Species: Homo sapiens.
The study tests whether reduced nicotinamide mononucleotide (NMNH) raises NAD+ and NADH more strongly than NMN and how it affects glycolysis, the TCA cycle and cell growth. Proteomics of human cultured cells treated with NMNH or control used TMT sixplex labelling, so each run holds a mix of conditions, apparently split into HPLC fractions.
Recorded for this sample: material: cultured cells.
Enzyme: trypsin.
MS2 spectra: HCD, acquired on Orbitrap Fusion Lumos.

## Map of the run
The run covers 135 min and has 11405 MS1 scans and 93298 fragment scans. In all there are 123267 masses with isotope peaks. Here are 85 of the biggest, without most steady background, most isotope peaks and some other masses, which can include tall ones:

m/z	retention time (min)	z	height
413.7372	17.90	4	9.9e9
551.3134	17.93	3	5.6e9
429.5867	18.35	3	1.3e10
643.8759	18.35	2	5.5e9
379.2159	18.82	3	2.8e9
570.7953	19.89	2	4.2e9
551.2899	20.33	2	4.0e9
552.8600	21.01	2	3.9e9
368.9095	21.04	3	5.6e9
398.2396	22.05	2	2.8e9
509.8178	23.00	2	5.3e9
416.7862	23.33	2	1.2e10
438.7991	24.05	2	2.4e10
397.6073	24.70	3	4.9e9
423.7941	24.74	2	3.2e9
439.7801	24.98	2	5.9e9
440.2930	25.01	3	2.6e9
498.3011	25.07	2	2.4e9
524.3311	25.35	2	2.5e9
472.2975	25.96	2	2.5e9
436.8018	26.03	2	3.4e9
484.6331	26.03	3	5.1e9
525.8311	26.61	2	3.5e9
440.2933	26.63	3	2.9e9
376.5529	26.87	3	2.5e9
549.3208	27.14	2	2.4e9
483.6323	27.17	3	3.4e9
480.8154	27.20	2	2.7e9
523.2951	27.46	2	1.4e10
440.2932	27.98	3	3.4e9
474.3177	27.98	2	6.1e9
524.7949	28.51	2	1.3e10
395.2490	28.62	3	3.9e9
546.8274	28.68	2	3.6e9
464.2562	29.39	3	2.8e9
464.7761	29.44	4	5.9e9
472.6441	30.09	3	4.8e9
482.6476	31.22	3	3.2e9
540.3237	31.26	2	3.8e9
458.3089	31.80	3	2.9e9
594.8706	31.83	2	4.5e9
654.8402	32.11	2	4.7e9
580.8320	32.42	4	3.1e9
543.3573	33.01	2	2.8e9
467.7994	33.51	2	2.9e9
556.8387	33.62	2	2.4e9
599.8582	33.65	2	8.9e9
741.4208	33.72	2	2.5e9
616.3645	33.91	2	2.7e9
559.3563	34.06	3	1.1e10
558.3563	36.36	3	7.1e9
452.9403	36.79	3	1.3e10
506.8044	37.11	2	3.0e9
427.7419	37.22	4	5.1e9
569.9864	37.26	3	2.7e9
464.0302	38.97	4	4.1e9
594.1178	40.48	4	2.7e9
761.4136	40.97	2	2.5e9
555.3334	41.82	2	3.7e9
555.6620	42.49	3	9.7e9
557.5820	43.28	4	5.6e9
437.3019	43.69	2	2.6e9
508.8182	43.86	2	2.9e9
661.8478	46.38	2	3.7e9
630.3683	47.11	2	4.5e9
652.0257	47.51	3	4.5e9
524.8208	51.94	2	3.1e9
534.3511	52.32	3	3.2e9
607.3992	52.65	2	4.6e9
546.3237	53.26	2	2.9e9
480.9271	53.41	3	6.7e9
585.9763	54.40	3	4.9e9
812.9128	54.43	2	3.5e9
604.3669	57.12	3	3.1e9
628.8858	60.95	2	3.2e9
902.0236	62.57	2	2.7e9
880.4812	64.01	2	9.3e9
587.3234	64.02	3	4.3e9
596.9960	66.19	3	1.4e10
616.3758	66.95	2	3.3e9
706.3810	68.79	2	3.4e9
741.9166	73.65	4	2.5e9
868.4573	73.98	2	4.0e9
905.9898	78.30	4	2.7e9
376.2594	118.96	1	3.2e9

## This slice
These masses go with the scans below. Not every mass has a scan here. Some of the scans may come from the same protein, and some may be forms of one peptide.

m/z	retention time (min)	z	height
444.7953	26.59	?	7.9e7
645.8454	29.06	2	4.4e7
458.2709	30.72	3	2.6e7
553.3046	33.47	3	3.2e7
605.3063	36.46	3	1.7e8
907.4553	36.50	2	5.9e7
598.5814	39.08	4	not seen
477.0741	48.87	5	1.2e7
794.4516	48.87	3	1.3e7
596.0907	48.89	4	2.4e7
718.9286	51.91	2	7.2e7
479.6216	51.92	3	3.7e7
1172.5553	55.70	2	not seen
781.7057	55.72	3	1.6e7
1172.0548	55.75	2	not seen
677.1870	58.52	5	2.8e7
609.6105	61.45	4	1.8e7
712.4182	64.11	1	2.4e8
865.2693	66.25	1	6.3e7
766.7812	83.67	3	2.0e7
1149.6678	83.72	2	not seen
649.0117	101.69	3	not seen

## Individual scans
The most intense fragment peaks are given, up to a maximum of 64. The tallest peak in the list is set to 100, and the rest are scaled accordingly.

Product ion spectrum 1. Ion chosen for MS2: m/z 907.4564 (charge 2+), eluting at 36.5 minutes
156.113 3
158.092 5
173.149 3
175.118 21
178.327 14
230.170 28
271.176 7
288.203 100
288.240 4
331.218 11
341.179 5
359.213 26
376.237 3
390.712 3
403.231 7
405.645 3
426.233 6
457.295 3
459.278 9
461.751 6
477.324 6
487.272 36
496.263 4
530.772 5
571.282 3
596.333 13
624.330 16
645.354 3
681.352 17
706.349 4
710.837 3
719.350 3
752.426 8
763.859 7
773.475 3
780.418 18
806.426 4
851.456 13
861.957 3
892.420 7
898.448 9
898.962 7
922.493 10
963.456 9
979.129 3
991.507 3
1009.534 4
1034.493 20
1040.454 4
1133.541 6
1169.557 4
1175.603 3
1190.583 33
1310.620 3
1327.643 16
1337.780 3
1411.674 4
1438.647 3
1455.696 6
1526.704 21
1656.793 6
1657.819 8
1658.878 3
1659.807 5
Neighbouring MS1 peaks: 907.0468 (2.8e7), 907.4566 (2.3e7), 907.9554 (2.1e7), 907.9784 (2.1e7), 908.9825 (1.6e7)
Best match: (+229.16)-EQHGVAASC(+57.02)LEDLR, 99%
From: DNA fragmentation factor subunit alpha (DFFA, O00273)
Annotation:
158.09	y1-NH3
175.12	y1
230.17	cleaved tag
271.18	y2-NH3
288.20	y2
331.22	a1
359.21	b1
403.23	y3
459.28	a2
461.75	b7++
487.27	b2
496.26	b8-H2O++
596.33	a3
624.33	b3
645.35	y5
681.35	b4
706.35	b11++
719.35	y13-H2O++
752.43	a5
763.86	b12++
780.42	b5
851.46	b6
892.42	y7
898.45	parent-H2O++
922.49	b7
963.46	y8
991.51	b8-H2O
1009.53	b8
1034.49	y9
1169.56	b9
1190.58	y11
1310.62	y12-NH3
1327.64	y12
1411.67	b11
1455.70	y13
1526.70	b12

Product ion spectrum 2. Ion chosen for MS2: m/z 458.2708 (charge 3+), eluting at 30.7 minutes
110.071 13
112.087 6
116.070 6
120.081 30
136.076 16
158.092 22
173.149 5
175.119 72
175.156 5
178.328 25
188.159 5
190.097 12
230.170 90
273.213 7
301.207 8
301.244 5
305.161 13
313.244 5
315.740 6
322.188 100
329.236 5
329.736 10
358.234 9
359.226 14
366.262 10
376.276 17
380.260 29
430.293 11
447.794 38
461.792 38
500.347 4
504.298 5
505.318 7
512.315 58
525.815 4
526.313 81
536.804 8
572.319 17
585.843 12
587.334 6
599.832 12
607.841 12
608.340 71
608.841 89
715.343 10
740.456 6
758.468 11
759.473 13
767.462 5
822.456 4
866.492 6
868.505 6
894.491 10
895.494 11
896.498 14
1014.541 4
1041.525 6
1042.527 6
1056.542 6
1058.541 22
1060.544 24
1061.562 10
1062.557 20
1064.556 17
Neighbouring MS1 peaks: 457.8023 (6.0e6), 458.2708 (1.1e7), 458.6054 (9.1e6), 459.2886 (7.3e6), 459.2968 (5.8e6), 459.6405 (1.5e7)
Best match: (+229.16)-AK(+229.16)TYEFR, 99%
From: Chromobox protein homolog 8 (CBX8, Q9HC52)
Annotation:
112.09	imm R-NH3
120.08	imm F
136.08	imm Y
158.09	y1-NH3
175.12	y1
230.17	cleaved tag
273.21	a1
301.21	b1
305.16	y2-NH3
322.19	y2
329.74	b2++
380.26	b3++
461.79	b4++
526.31	b5++
536.80	y6++
715.34	y5

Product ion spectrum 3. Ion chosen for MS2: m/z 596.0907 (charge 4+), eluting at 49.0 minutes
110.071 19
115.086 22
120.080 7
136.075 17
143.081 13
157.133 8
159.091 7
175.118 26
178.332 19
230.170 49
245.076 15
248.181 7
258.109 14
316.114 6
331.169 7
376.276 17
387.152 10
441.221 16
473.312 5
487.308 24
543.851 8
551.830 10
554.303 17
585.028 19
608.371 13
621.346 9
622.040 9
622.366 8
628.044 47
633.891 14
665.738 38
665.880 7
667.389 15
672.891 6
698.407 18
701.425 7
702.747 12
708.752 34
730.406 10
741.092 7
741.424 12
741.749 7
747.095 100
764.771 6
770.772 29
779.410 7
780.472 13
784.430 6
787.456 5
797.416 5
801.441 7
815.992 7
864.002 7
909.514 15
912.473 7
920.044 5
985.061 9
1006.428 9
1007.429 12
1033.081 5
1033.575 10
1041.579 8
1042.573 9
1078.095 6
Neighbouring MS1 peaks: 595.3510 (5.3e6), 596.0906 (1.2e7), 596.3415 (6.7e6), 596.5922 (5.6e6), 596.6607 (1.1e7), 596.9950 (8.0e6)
Best match: AADEIEK(+229.16)EK(+229.16)ELLIHER, 99%
From: Ubiquitin thioesterase otulin (OTULIN, Q96BN8)
Annotation:
110.07	imm H
115.09	a2
143.08	b2
175.12	y1
230.17	cleaved tag
245.08	int(DE)
258.11	b3
316.11	int(ADE)
387.15	b4
441.22	y3
487.31	int(EK(+229.16))
554.30	y4
585.03	y10+++
628.04	y11+++
633.89	y8++
665.74	y12+++
667.39	y5
698.41	y9++
708.75	y13+++
747.10	y14+++
770.77	y15+++
780.47	y6
801.44	b10++
909.51	y7

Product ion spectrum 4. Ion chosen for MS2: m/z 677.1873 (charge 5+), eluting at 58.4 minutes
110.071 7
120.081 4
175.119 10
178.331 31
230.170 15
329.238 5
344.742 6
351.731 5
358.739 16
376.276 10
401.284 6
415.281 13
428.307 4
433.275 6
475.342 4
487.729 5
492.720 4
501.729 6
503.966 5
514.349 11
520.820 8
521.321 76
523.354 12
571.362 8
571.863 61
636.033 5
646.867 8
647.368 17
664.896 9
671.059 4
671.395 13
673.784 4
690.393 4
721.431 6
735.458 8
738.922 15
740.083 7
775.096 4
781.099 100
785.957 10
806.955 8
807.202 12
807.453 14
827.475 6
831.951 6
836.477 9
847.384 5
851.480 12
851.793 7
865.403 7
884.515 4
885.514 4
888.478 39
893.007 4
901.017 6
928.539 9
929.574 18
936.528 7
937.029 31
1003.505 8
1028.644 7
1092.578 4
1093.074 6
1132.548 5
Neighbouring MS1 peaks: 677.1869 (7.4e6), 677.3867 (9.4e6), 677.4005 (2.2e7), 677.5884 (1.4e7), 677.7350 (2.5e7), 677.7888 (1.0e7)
Best match: (+229.16)-K(+229.16)ELPDPSQRPLGEPSAGLGEYLK(+229.16)GR, 90%
From: Chromobox protein homolog 8 (CBX8, Q9HC52)
Annotation:
175.12	y1
230.17	cleaved tag
358.74	b2++
415.28	b3++
433.28	y5++
503.97	b9+++
521.32	b5++
636.03	b13+++
673.78	parent-NH3^5
690.39	y11++
738.92	y12++
740.08	b17+++
781.10	y20+++
831.95	y14++
851.79	y22+++
937.03	y16++

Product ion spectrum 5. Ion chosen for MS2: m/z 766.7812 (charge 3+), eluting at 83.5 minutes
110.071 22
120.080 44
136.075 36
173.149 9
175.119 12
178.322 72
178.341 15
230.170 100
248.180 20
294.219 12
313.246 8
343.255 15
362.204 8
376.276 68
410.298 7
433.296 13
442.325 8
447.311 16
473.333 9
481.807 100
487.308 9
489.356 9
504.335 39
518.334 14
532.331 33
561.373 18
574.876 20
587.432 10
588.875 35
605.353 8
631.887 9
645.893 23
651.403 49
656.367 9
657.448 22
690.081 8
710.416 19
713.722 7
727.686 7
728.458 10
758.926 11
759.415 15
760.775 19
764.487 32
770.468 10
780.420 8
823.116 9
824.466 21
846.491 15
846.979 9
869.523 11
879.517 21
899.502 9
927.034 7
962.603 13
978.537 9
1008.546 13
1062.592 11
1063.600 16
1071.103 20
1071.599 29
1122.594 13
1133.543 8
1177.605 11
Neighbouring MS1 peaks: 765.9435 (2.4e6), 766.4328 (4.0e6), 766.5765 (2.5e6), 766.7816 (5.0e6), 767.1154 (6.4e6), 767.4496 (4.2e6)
Best match: (+229.16)-K(+229.16)LFDTLNEDLFQK(+229.16), 99%
From: Heat shock 70 kDa protein 13 (HSPA13, P48723)
Annotation:
120.08	imm F
230.17	cleaved tag
294.22	b1++
376.28	y1
481.81	b4++
487.31	y2-NH3
504.34	y2
532.33	b5++
587.43	b1
588.88	b6++
645.89	b7++
651.40	y3
710.42	b8++
758.93	b9-H2O++
759.42	b9-NH3++
760.78	parent-H2O+++
764.49	y4
824.47	b10++
879.52	y5
962.60	b4
1008.55	y6
1122.59	y7

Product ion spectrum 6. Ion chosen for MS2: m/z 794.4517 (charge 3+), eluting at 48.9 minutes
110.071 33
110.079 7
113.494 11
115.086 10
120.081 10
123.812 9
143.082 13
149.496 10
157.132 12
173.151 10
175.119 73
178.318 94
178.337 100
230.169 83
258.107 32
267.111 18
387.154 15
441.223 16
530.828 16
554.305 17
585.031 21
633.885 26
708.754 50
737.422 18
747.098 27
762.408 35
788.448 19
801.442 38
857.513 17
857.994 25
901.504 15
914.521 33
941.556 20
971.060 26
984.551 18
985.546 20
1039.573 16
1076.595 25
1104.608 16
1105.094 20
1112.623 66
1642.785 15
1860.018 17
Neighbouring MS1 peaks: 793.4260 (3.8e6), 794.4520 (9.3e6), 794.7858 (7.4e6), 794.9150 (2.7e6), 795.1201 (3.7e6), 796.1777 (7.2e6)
The same neutral mass as scan 3, at another charge and at about the same time. Recurring here: that scan's b4, b10++, y1, y3, y4, y8++, y13+++ and y14+++.
Best match: AADEIEK(+229.16)EK(+229.16)ELLIHER, 99%
From: Ubiquitin thioesterase otulin (OTULIN, Q96BN8)
Annotation:
110.07	imm H
115.09	a2
143.08	b2
175.12	y1
230.17	cleaved tag
258.11	b3
387.15	b4
441.22	y3
554.31	y4
633.89	y8++
708.75	y13+++
747.10	y14+++
788.45	parent-H2O+++
801.44	b10++
857.99	b11++
914.52	b12++
941.56	y11++
971.06	b13++

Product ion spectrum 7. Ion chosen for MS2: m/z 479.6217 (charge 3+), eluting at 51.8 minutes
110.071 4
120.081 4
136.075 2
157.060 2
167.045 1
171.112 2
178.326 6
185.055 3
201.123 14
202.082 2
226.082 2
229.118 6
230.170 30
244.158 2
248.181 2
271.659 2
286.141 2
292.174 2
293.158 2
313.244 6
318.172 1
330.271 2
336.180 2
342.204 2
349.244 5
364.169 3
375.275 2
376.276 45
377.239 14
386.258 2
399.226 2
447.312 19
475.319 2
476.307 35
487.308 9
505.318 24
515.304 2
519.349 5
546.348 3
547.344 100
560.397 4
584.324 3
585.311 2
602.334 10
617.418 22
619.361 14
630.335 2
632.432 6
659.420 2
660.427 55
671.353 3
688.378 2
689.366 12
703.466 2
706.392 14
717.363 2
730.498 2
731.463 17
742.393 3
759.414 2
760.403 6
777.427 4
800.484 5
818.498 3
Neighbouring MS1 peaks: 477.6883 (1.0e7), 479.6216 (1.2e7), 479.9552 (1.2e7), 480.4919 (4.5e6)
Best match: (+229.16)-FVALASNEK(+229.16), 99%
From: DNA fragmentation factor subunit alpha (DFFA, O00273)
Annotation:
120.08	imm F
171.11	int(VA)
202.08	int(SN)
230.17	cleaved tag
244.16	y2-H2O++
349.24	a1
376.28	y1
377.24	b1
476.31	b2
487.31	y2-H2O
505.32	y2
519.35	a3
547.34	b3
602.33	y3-NH3
619.36	y3
632.43	a4
660.43	b4
688.38	y4-H2O
689.37	y4-NH3
703.47	a5
706.39	y4
731.46	b5
759.41	y5-H2O
760.40	y5-NH3
777.43	y5
800.48	b6-H2O
818.50	b6

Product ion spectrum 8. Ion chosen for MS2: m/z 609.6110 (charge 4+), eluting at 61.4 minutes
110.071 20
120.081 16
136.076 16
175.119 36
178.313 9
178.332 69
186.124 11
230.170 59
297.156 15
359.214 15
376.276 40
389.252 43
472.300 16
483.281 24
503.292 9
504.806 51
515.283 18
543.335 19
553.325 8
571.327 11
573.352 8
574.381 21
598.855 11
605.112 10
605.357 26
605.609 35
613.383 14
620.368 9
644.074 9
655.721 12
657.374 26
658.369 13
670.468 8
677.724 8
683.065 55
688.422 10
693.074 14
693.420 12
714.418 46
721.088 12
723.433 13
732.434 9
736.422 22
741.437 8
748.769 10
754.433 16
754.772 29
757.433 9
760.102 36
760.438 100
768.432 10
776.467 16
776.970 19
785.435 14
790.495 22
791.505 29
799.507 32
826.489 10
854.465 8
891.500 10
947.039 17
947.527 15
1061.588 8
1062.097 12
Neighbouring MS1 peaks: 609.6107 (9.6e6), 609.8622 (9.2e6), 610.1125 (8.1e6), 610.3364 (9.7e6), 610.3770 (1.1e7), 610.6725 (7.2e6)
Best match: (+229.16)-ELANQVAK(+229.16)DFK(+229.16)DITR, 99%
From: ATP-dependent RNA helicase DDX50 (DDX50, Q9BQ39)
Annotation:
120.08	imm F
175.12	y1
186.12	y3-H2O++
230.17	cleaved tag
359.21	b1
389.25	y3
472.30	b2
504.81	y6++
543.34	b3
605.11	parent-H2O++++
605.36	parent-NH3++++
605.61	parent-NH3++++ 13C
657.37	b4
683.07	b12+++
693.07	y14+++
714.42	b9++
732.43	y8-NH3++
754.43	b14+++
754.77	b14+++ 13C
776.47	y9++
776.97	y9++ 13C
785.44	b5
947.04	y12++

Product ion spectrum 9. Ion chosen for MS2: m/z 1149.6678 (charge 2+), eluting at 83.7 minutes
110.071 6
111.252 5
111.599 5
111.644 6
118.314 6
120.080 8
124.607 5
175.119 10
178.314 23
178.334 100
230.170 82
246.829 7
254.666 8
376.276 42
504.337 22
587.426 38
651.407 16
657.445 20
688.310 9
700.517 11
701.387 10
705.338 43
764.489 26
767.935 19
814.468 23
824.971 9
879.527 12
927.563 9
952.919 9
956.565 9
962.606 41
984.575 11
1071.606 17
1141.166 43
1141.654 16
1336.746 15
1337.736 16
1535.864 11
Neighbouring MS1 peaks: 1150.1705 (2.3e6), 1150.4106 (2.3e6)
The same neutral mass as scan 5, in a different charge state and at about the same time. The peaks in common include that scan's b1, b4, y1, y2, y3, y4 and y5.
Best match: (+229.16)-K(+229.16)LFDTLNEDLFQK(+229.16), 99%
From: Heat shock 70 kDa protein 13 (HSPA13, P48723)
Annotation:
120.08	imm F
230.17	cleaved tag
376.28	y1
504.34	y2
587.43	b1
651.41	y3
700.52	b2
764.49	y4
767.94	b9++
879.53	y5
962.61	b4
1141.17	parent-NH3++
1336.75	y9

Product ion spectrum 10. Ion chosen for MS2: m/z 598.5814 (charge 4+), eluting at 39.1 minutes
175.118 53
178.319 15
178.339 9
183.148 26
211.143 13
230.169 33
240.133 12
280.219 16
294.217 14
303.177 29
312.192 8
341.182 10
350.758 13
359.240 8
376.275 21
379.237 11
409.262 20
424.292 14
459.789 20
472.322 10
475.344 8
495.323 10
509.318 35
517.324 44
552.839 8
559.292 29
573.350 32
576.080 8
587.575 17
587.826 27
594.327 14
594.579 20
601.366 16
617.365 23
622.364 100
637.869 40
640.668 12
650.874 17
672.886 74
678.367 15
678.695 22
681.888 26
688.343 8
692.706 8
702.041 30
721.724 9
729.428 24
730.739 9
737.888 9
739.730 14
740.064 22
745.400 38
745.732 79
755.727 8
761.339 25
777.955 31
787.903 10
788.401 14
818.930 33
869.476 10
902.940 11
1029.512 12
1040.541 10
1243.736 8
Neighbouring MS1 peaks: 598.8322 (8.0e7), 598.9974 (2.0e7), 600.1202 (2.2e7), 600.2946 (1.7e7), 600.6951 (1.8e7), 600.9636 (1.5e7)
Best match: (+229.16)-K(+229.16)TETVQEAC(+57.02)ERELALR, 99%
From: DNA fragmentation factor subunit alpha (DFFA, O00273)
Annotation:
175.12	y1
230.17	cleaved tag
294.22	b1++
359.24	y3
379.24	y6++
409.26	b3++
459.79	b4++
472.32	y4
509.32	b5++
559.29	y9++
573.35	b6++
594.33	parent-NH3++++
594.58	parent-NH3++++ 13C
601.37	y5
637.87	b7++
640.67	b12+++
678.37	b13+++
678.70	b13+++ 13C
702.04	b14+++
739.73	b15+++
740.06	b15+++ 13C
787.90	y13++
788.40	y13++ 13C
869.48	y7-NH3
902.94	y15++
1029.51	y8-NH3

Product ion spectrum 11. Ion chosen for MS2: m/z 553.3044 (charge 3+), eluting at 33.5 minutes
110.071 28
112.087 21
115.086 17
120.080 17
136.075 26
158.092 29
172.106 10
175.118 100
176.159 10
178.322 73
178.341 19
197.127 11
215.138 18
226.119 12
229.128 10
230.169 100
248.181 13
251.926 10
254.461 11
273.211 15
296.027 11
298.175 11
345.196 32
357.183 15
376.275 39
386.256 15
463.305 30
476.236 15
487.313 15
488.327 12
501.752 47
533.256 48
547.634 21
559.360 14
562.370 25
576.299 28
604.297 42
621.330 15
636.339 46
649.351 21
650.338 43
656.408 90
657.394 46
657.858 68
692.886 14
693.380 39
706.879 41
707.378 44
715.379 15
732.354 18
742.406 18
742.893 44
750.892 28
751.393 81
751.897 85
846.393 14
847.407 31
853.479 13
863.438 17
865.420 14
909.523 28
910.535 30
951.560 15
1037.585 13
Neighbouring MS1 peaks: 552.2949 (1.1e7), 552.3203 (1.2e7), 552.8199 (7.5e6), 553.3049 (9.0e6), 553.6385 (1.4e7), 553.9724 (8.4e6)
Best match: (+229.16)-DMGAQGGRPSLIAR, 99%
From: Chromobox protein homolog 8 (CBX8, Q9HC52)
Annotation:
112.09	imm R-NH3
158.09	y1-NH3
175.12	y1
229.13	y2-NH3
230.17	cleaved tag
298.18	int(PSL)
345.20	b1
476.24	b2
501.75	b8++
533.26	b3
547.63	parent-NH3+++
559.36	y5
576.30	a4
604.30	b4
650.34	b11++
656.41	y6
706.88	b12++
707.38	b12++ 13C
732.35	b5
742.41	b13++
846.39	b7
909.52	y9-NH3
1037.59	y10-NH3

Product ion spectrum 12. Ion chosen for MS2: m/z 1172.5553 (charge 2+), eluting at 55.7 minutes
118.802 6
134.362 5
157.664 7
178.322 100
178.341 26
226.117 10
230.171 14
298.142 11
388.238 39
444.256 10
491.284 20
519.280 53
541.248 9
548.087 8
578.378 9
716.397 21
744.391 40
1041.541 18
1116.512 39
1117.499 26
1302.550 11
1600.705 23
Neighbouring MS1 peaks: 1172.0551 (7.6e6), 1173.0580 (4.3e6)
Best match: (+229.16)-GTMPQPEAWPGASC(+57.02)AETPAR as its M+1 isotope, 90%
From: Ubiquitin thioesterase otulin (OTULIN, Q96BN8)
Annotation:
226.12	int(PQ)
230.17	cleaved tag
298.14	int(PEA)
388.24	b2
444.26	y4
491.28	a3
519.28	b3
716.40	a5
744.39	b5
1116.51	y11

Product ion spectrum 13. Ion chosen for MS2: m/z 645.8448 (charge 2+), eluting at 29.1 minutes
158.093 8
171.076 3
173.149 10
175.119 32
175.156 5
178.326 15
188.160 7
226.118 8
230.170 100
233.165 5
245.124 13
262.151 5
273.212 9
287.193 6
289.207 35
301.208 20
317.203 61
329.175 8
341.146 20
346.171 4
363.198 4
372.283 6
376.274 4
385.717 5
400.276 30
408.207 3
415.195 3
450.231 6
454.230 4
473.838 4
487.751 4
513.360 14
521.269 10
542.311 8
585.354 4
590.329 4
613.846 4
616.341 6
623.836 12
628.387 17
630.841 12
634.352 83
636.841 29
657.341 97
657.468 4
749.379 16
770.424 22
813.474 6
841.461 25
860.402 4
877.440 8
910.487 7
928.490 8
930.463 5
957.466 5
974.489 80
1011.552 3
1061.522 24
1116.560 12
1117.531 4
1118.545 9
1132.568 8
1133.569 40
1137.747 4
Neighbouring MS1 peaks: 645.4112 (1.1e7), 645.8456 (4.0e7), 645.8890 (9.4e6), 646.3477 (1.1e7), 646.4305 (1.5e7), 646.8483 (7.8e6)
Best match: (+229.16)-SPQDLASTSR, 99%
From: Chromobox protein homolog 8 (CBX8, Q9HC52)
Annotation:
158.09	y1-NH3
175.12	y1
226.12	int(PQ)
230.17	cleaved tag
245.12	y2-NH3
262.15	y2
289.21	a1
317.20	b1
341.15	int(PQD)
346.17	y3-NH3
363.20	y3
450.23	y4
454.23	int(PQDL)
487.75	y9++
521.27	y5
542.31	b3
616.34	y6-H2O
634.35	y6
636.84	parent-H2O++
657.34	b4
749.38	y7
770.42	b5
841.46	b6
877.44	y8
910.49	b7-H2O
928.49	b7
957.47	y9-NH3
974.49	y9

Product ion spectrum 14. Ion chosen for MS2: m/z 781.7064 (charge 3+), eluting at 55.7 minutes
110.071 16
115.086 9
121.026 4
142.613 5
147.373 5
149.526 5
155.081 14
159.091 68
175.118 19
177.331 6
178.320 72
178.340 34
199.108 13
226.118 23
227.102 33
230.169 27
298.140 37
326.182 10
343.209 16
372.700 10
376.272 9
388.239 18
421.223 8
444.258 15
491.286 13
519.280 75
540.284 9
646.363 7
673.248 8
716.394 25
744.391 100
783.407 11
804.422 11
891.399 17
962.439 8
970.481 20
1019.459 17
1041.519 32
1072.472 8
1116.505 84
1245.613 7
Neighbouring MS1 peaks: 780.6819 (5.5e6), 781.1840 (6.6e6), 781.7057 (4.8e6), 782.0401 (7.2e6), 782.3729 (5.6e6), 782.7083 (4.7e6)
Best match: (+229.16)-GTMPQPEAWPGASC(+57.02)AETPAR, 99%
From: Ubiquitin thioesterase otulin (OTULIN, Q96BN8)
Annotation:
155.08	int(PG)
159.09	imm W
175.12	y1
199.11	int(TP)
226.12	int(PQ)
227.10	int(PE)
230.17	cleaved tag
298.14	int(PEA)
326.18	y3-NH3
343.21	y3
388.24	b2
444.26	y4
491.29	a3
519.28	b3
716.39	a5
744.39	b5
891.40	y8
962.44	y9
970.48	b7
1019.46	y10
1041.52	b8
1116.51	y11

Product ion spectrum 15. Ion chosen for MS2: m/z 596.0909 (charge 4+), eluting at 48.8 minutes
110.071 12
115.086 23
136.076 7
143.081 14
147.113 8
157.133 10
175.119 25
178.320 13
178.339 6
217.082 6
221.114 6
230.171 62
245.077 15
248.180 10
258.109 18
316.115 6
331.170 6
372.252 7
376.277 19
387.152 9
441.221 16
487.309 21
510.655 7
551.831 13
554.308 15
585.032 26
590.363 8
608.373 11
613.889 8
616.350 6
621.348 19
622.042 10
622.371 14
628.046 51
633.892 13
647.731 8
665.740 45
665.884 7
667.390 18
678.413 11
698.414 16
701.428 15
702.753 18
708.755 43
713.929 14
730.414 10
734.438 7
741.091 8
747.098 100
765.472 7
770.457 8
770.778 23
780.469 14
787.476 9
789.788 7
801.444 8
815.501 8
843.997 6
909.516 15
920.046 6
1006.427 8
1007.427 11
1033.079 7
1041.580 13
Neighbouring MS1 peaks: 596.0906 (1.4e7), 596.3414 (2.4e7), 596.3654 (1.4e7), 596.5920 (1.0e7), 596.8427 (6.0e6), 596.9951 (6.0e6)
The same precursor as scan 3 and at about the same time. Shared peaks include scan 3's y8++, y9++, y10+++, y11+++, y12+++, y13+++, y14+++ and y15+++.
Best match: AADEIEK(+229.16)EK(+229.16)ELLIHER, 99%
From: Ubiquitin thioesterase otulin (OTULIN, Q96BN8)
Annotation:
110.07	imm H
115.09	a2
143.08	b2
175.12	y1
217.08	int(DE-CO)
221.11	y3++
230.17	cleaved tag
245.08	int(DE)
258.11	b3
316.12	int(ADE)
387.15	b4
441.22	y3
487.31	int(EK(+229.16))
554.31	y4
585.03	y10+++
616.35	int(EK(+229.16)E)
628.05	y11+++
633.89	y8++
665.74	y12+++
667.39	y5
698.41	y9++
708.76	y13+++
747.10	y14+++
770.78	y15+++
780.47	y6
801.44	b10++
909.52	y7

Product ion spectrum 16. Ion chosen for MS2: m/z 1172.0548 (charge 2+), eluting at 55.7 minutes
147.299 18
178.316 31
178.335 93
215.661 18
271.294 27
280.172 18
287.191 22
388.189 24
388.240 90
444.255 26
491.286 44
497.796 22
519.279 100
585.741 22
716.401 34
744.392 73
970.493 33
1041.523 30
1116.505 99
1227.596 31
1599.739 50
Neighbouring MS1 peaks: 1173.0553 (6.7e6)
The same neutral mass as scan 14, at another charge and at about the same time. Recurring here: scan 14's b2, b3, b5, b7, b8, y4 and y11.
Best match: (+229.16)-GTMPQPEAWPGASC(+57.02)AETPAR, 90%
From: Ubiquitin thioesterase otulin (OTULIN, Q96BN8)
Annotation:
287.19	b1
388.24	b2
444.26	y4
491.29	a3
519.28	b3
744.39	b5
970.49	b7
1041.52	b8
1116.51	y11
1227.60	b9
1599.74	y15

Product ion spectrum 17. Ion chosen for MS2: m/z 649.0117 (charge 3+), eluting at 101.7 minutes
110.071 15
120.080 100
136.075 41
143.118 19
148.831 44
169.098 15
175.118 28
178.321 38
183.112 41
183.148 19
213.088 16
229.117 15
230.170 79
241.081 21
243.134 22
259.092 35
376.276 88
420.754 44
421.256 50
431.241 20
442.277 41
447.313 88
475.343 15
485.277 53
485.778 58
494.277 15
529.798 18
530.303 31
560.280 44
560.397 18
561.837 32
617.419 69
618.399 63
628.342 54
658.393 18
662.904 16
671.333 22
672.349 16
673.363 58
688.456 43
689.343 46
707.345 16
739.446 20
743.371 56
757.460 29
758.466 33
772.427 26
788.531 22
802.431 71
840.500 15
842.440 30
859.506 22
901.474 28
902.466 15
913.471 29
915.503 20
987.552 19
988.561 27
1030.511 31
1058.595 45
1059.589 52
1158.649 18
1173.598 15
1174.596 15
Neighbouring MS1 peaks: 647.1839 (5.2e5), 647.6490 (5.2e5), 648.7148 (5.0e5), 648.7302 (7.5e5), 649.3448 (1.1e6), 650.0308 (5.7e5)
Best match: (+229.16)-EGWSLLEEVLEQQR, 99%
From: Serine/threonine-protein kinase SIK1 (SIK1, P57059)
Annotation:
175.12	y1
230.17	cleaved tag
431.24	y3
560.28	y4
671.33	b4-H2O
672.35	y11++
673.36	y5
689.34	b4
772.43	y6
802.43	b5
901.47	y7
915.50	b6
1030.51	y8
1173.60	b8
1174.60	b8 13C
Probably mixed in: (+229.16)-LDLSVTEAVVAGIAK(+229.16), 3+, precursor 648.73. Ions: y1 376.28, y2 447.31, y3 560.40, y4 617.42, b4 658.39, y5 688.46, b5 757.46, b7 987.55, b8 1058.60

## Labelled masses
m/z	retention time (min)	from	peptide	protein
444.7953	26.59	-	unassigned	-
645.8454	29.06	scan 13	(+229.16)-SPQDLASTSR	CBX8
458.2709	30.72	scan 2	(+229.16)-AK(+229.16)TYEFR	CBX8
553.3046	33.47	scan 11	(+229.16)-DMGAQGGRPSLIAR	CBX8
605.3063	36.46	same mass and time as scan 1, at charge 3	(+229.16)-EQHGVAASC(+57.02)LEDLR	DFFA
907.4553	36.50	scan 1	(+229.16)-EQHGVAASC(+57.02)LEDLR	DFFA
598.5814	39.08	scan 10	(+229.16)-K(+229.16)TETVQEAC(+57.02)ERELALR	DFFA
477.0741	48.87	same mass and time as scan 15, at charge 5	AADEIEK(+229.16)EK(+229.16)ELLIHER	OTULIN
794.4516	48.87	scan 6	AADEIEK(+229.16)EK(+229.16)ELLIHER	OTULIN
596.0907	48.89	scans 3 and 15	AADEIEK(+229.16)EK(+229.16)ELLIHER	OTULIN
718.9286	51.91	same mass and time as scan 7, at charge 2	(+229.16)-FVALASNEK(+229.16)	DFFA
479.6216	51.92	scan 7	(+229.16)-FVALASNEK(+229.16)	DFFA
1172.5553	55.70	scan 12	(+229.16)-GTMPQPEAWPGASC(+57.02)AETPAR as its M+1 isotope	OTULIN
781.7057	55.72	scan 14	(+229.16)-GTMPQPEAWPGASC(+57.02)AETPAR	OTULIN
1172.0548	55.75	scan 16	(+229.16)-GTMPQPEAWPGASC(+57.02)AETPAR	OTULIN
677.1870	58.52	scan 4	(+229.16)-K(+229.16)ELPDPSQRPLGEPSAGLGEYLK(+229.16)GR	CBX8
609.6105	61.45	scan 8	(+229.16)-ELANQVAK(+229.16)DFK(+229.16)DITR	DDX50
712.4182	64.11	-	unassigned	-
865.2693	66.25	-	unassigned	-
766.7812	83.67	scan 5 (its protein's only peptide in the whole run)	(+229.16)-K(+229.16)LFDTLNEDLFQK(+229.16)	HSPA13 (rests on one peptide)
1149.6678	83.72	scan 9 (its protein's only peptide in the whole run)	(+229.16)-K(+229.16)LFDTLNEDLFQK(+229.16)	HSPA13 (rests on one peptide)
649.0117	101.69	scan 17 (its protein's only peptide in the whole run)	(+229.16)-EGWSLLEEVLEQQR	SIK1 (rests on one peptide)

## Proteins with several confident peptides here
- Scans 1, 7 and 10: 3 peptides of DNA fragmentation factor subunit alpha (DFFA, O00273). These scans cover residues 30-43, 85-93 and 281-296 of its 331 residues.
- Scans 2, 4, 11 and 13: 4 peptides of Chromobox protein homolog 8 (CBX8, Q9HC52). These scans cover residues 89-95, 110-119, 205-229 and 323-336 of its 389 residues.
- Scans 3, 6, 12, 14, 15 and 16: 2 peptides of Ubiquitin thioesterase otulin (OTULIN, Q96BN8). These scans cover residues 4-23 and 58-73 of its 352 residues.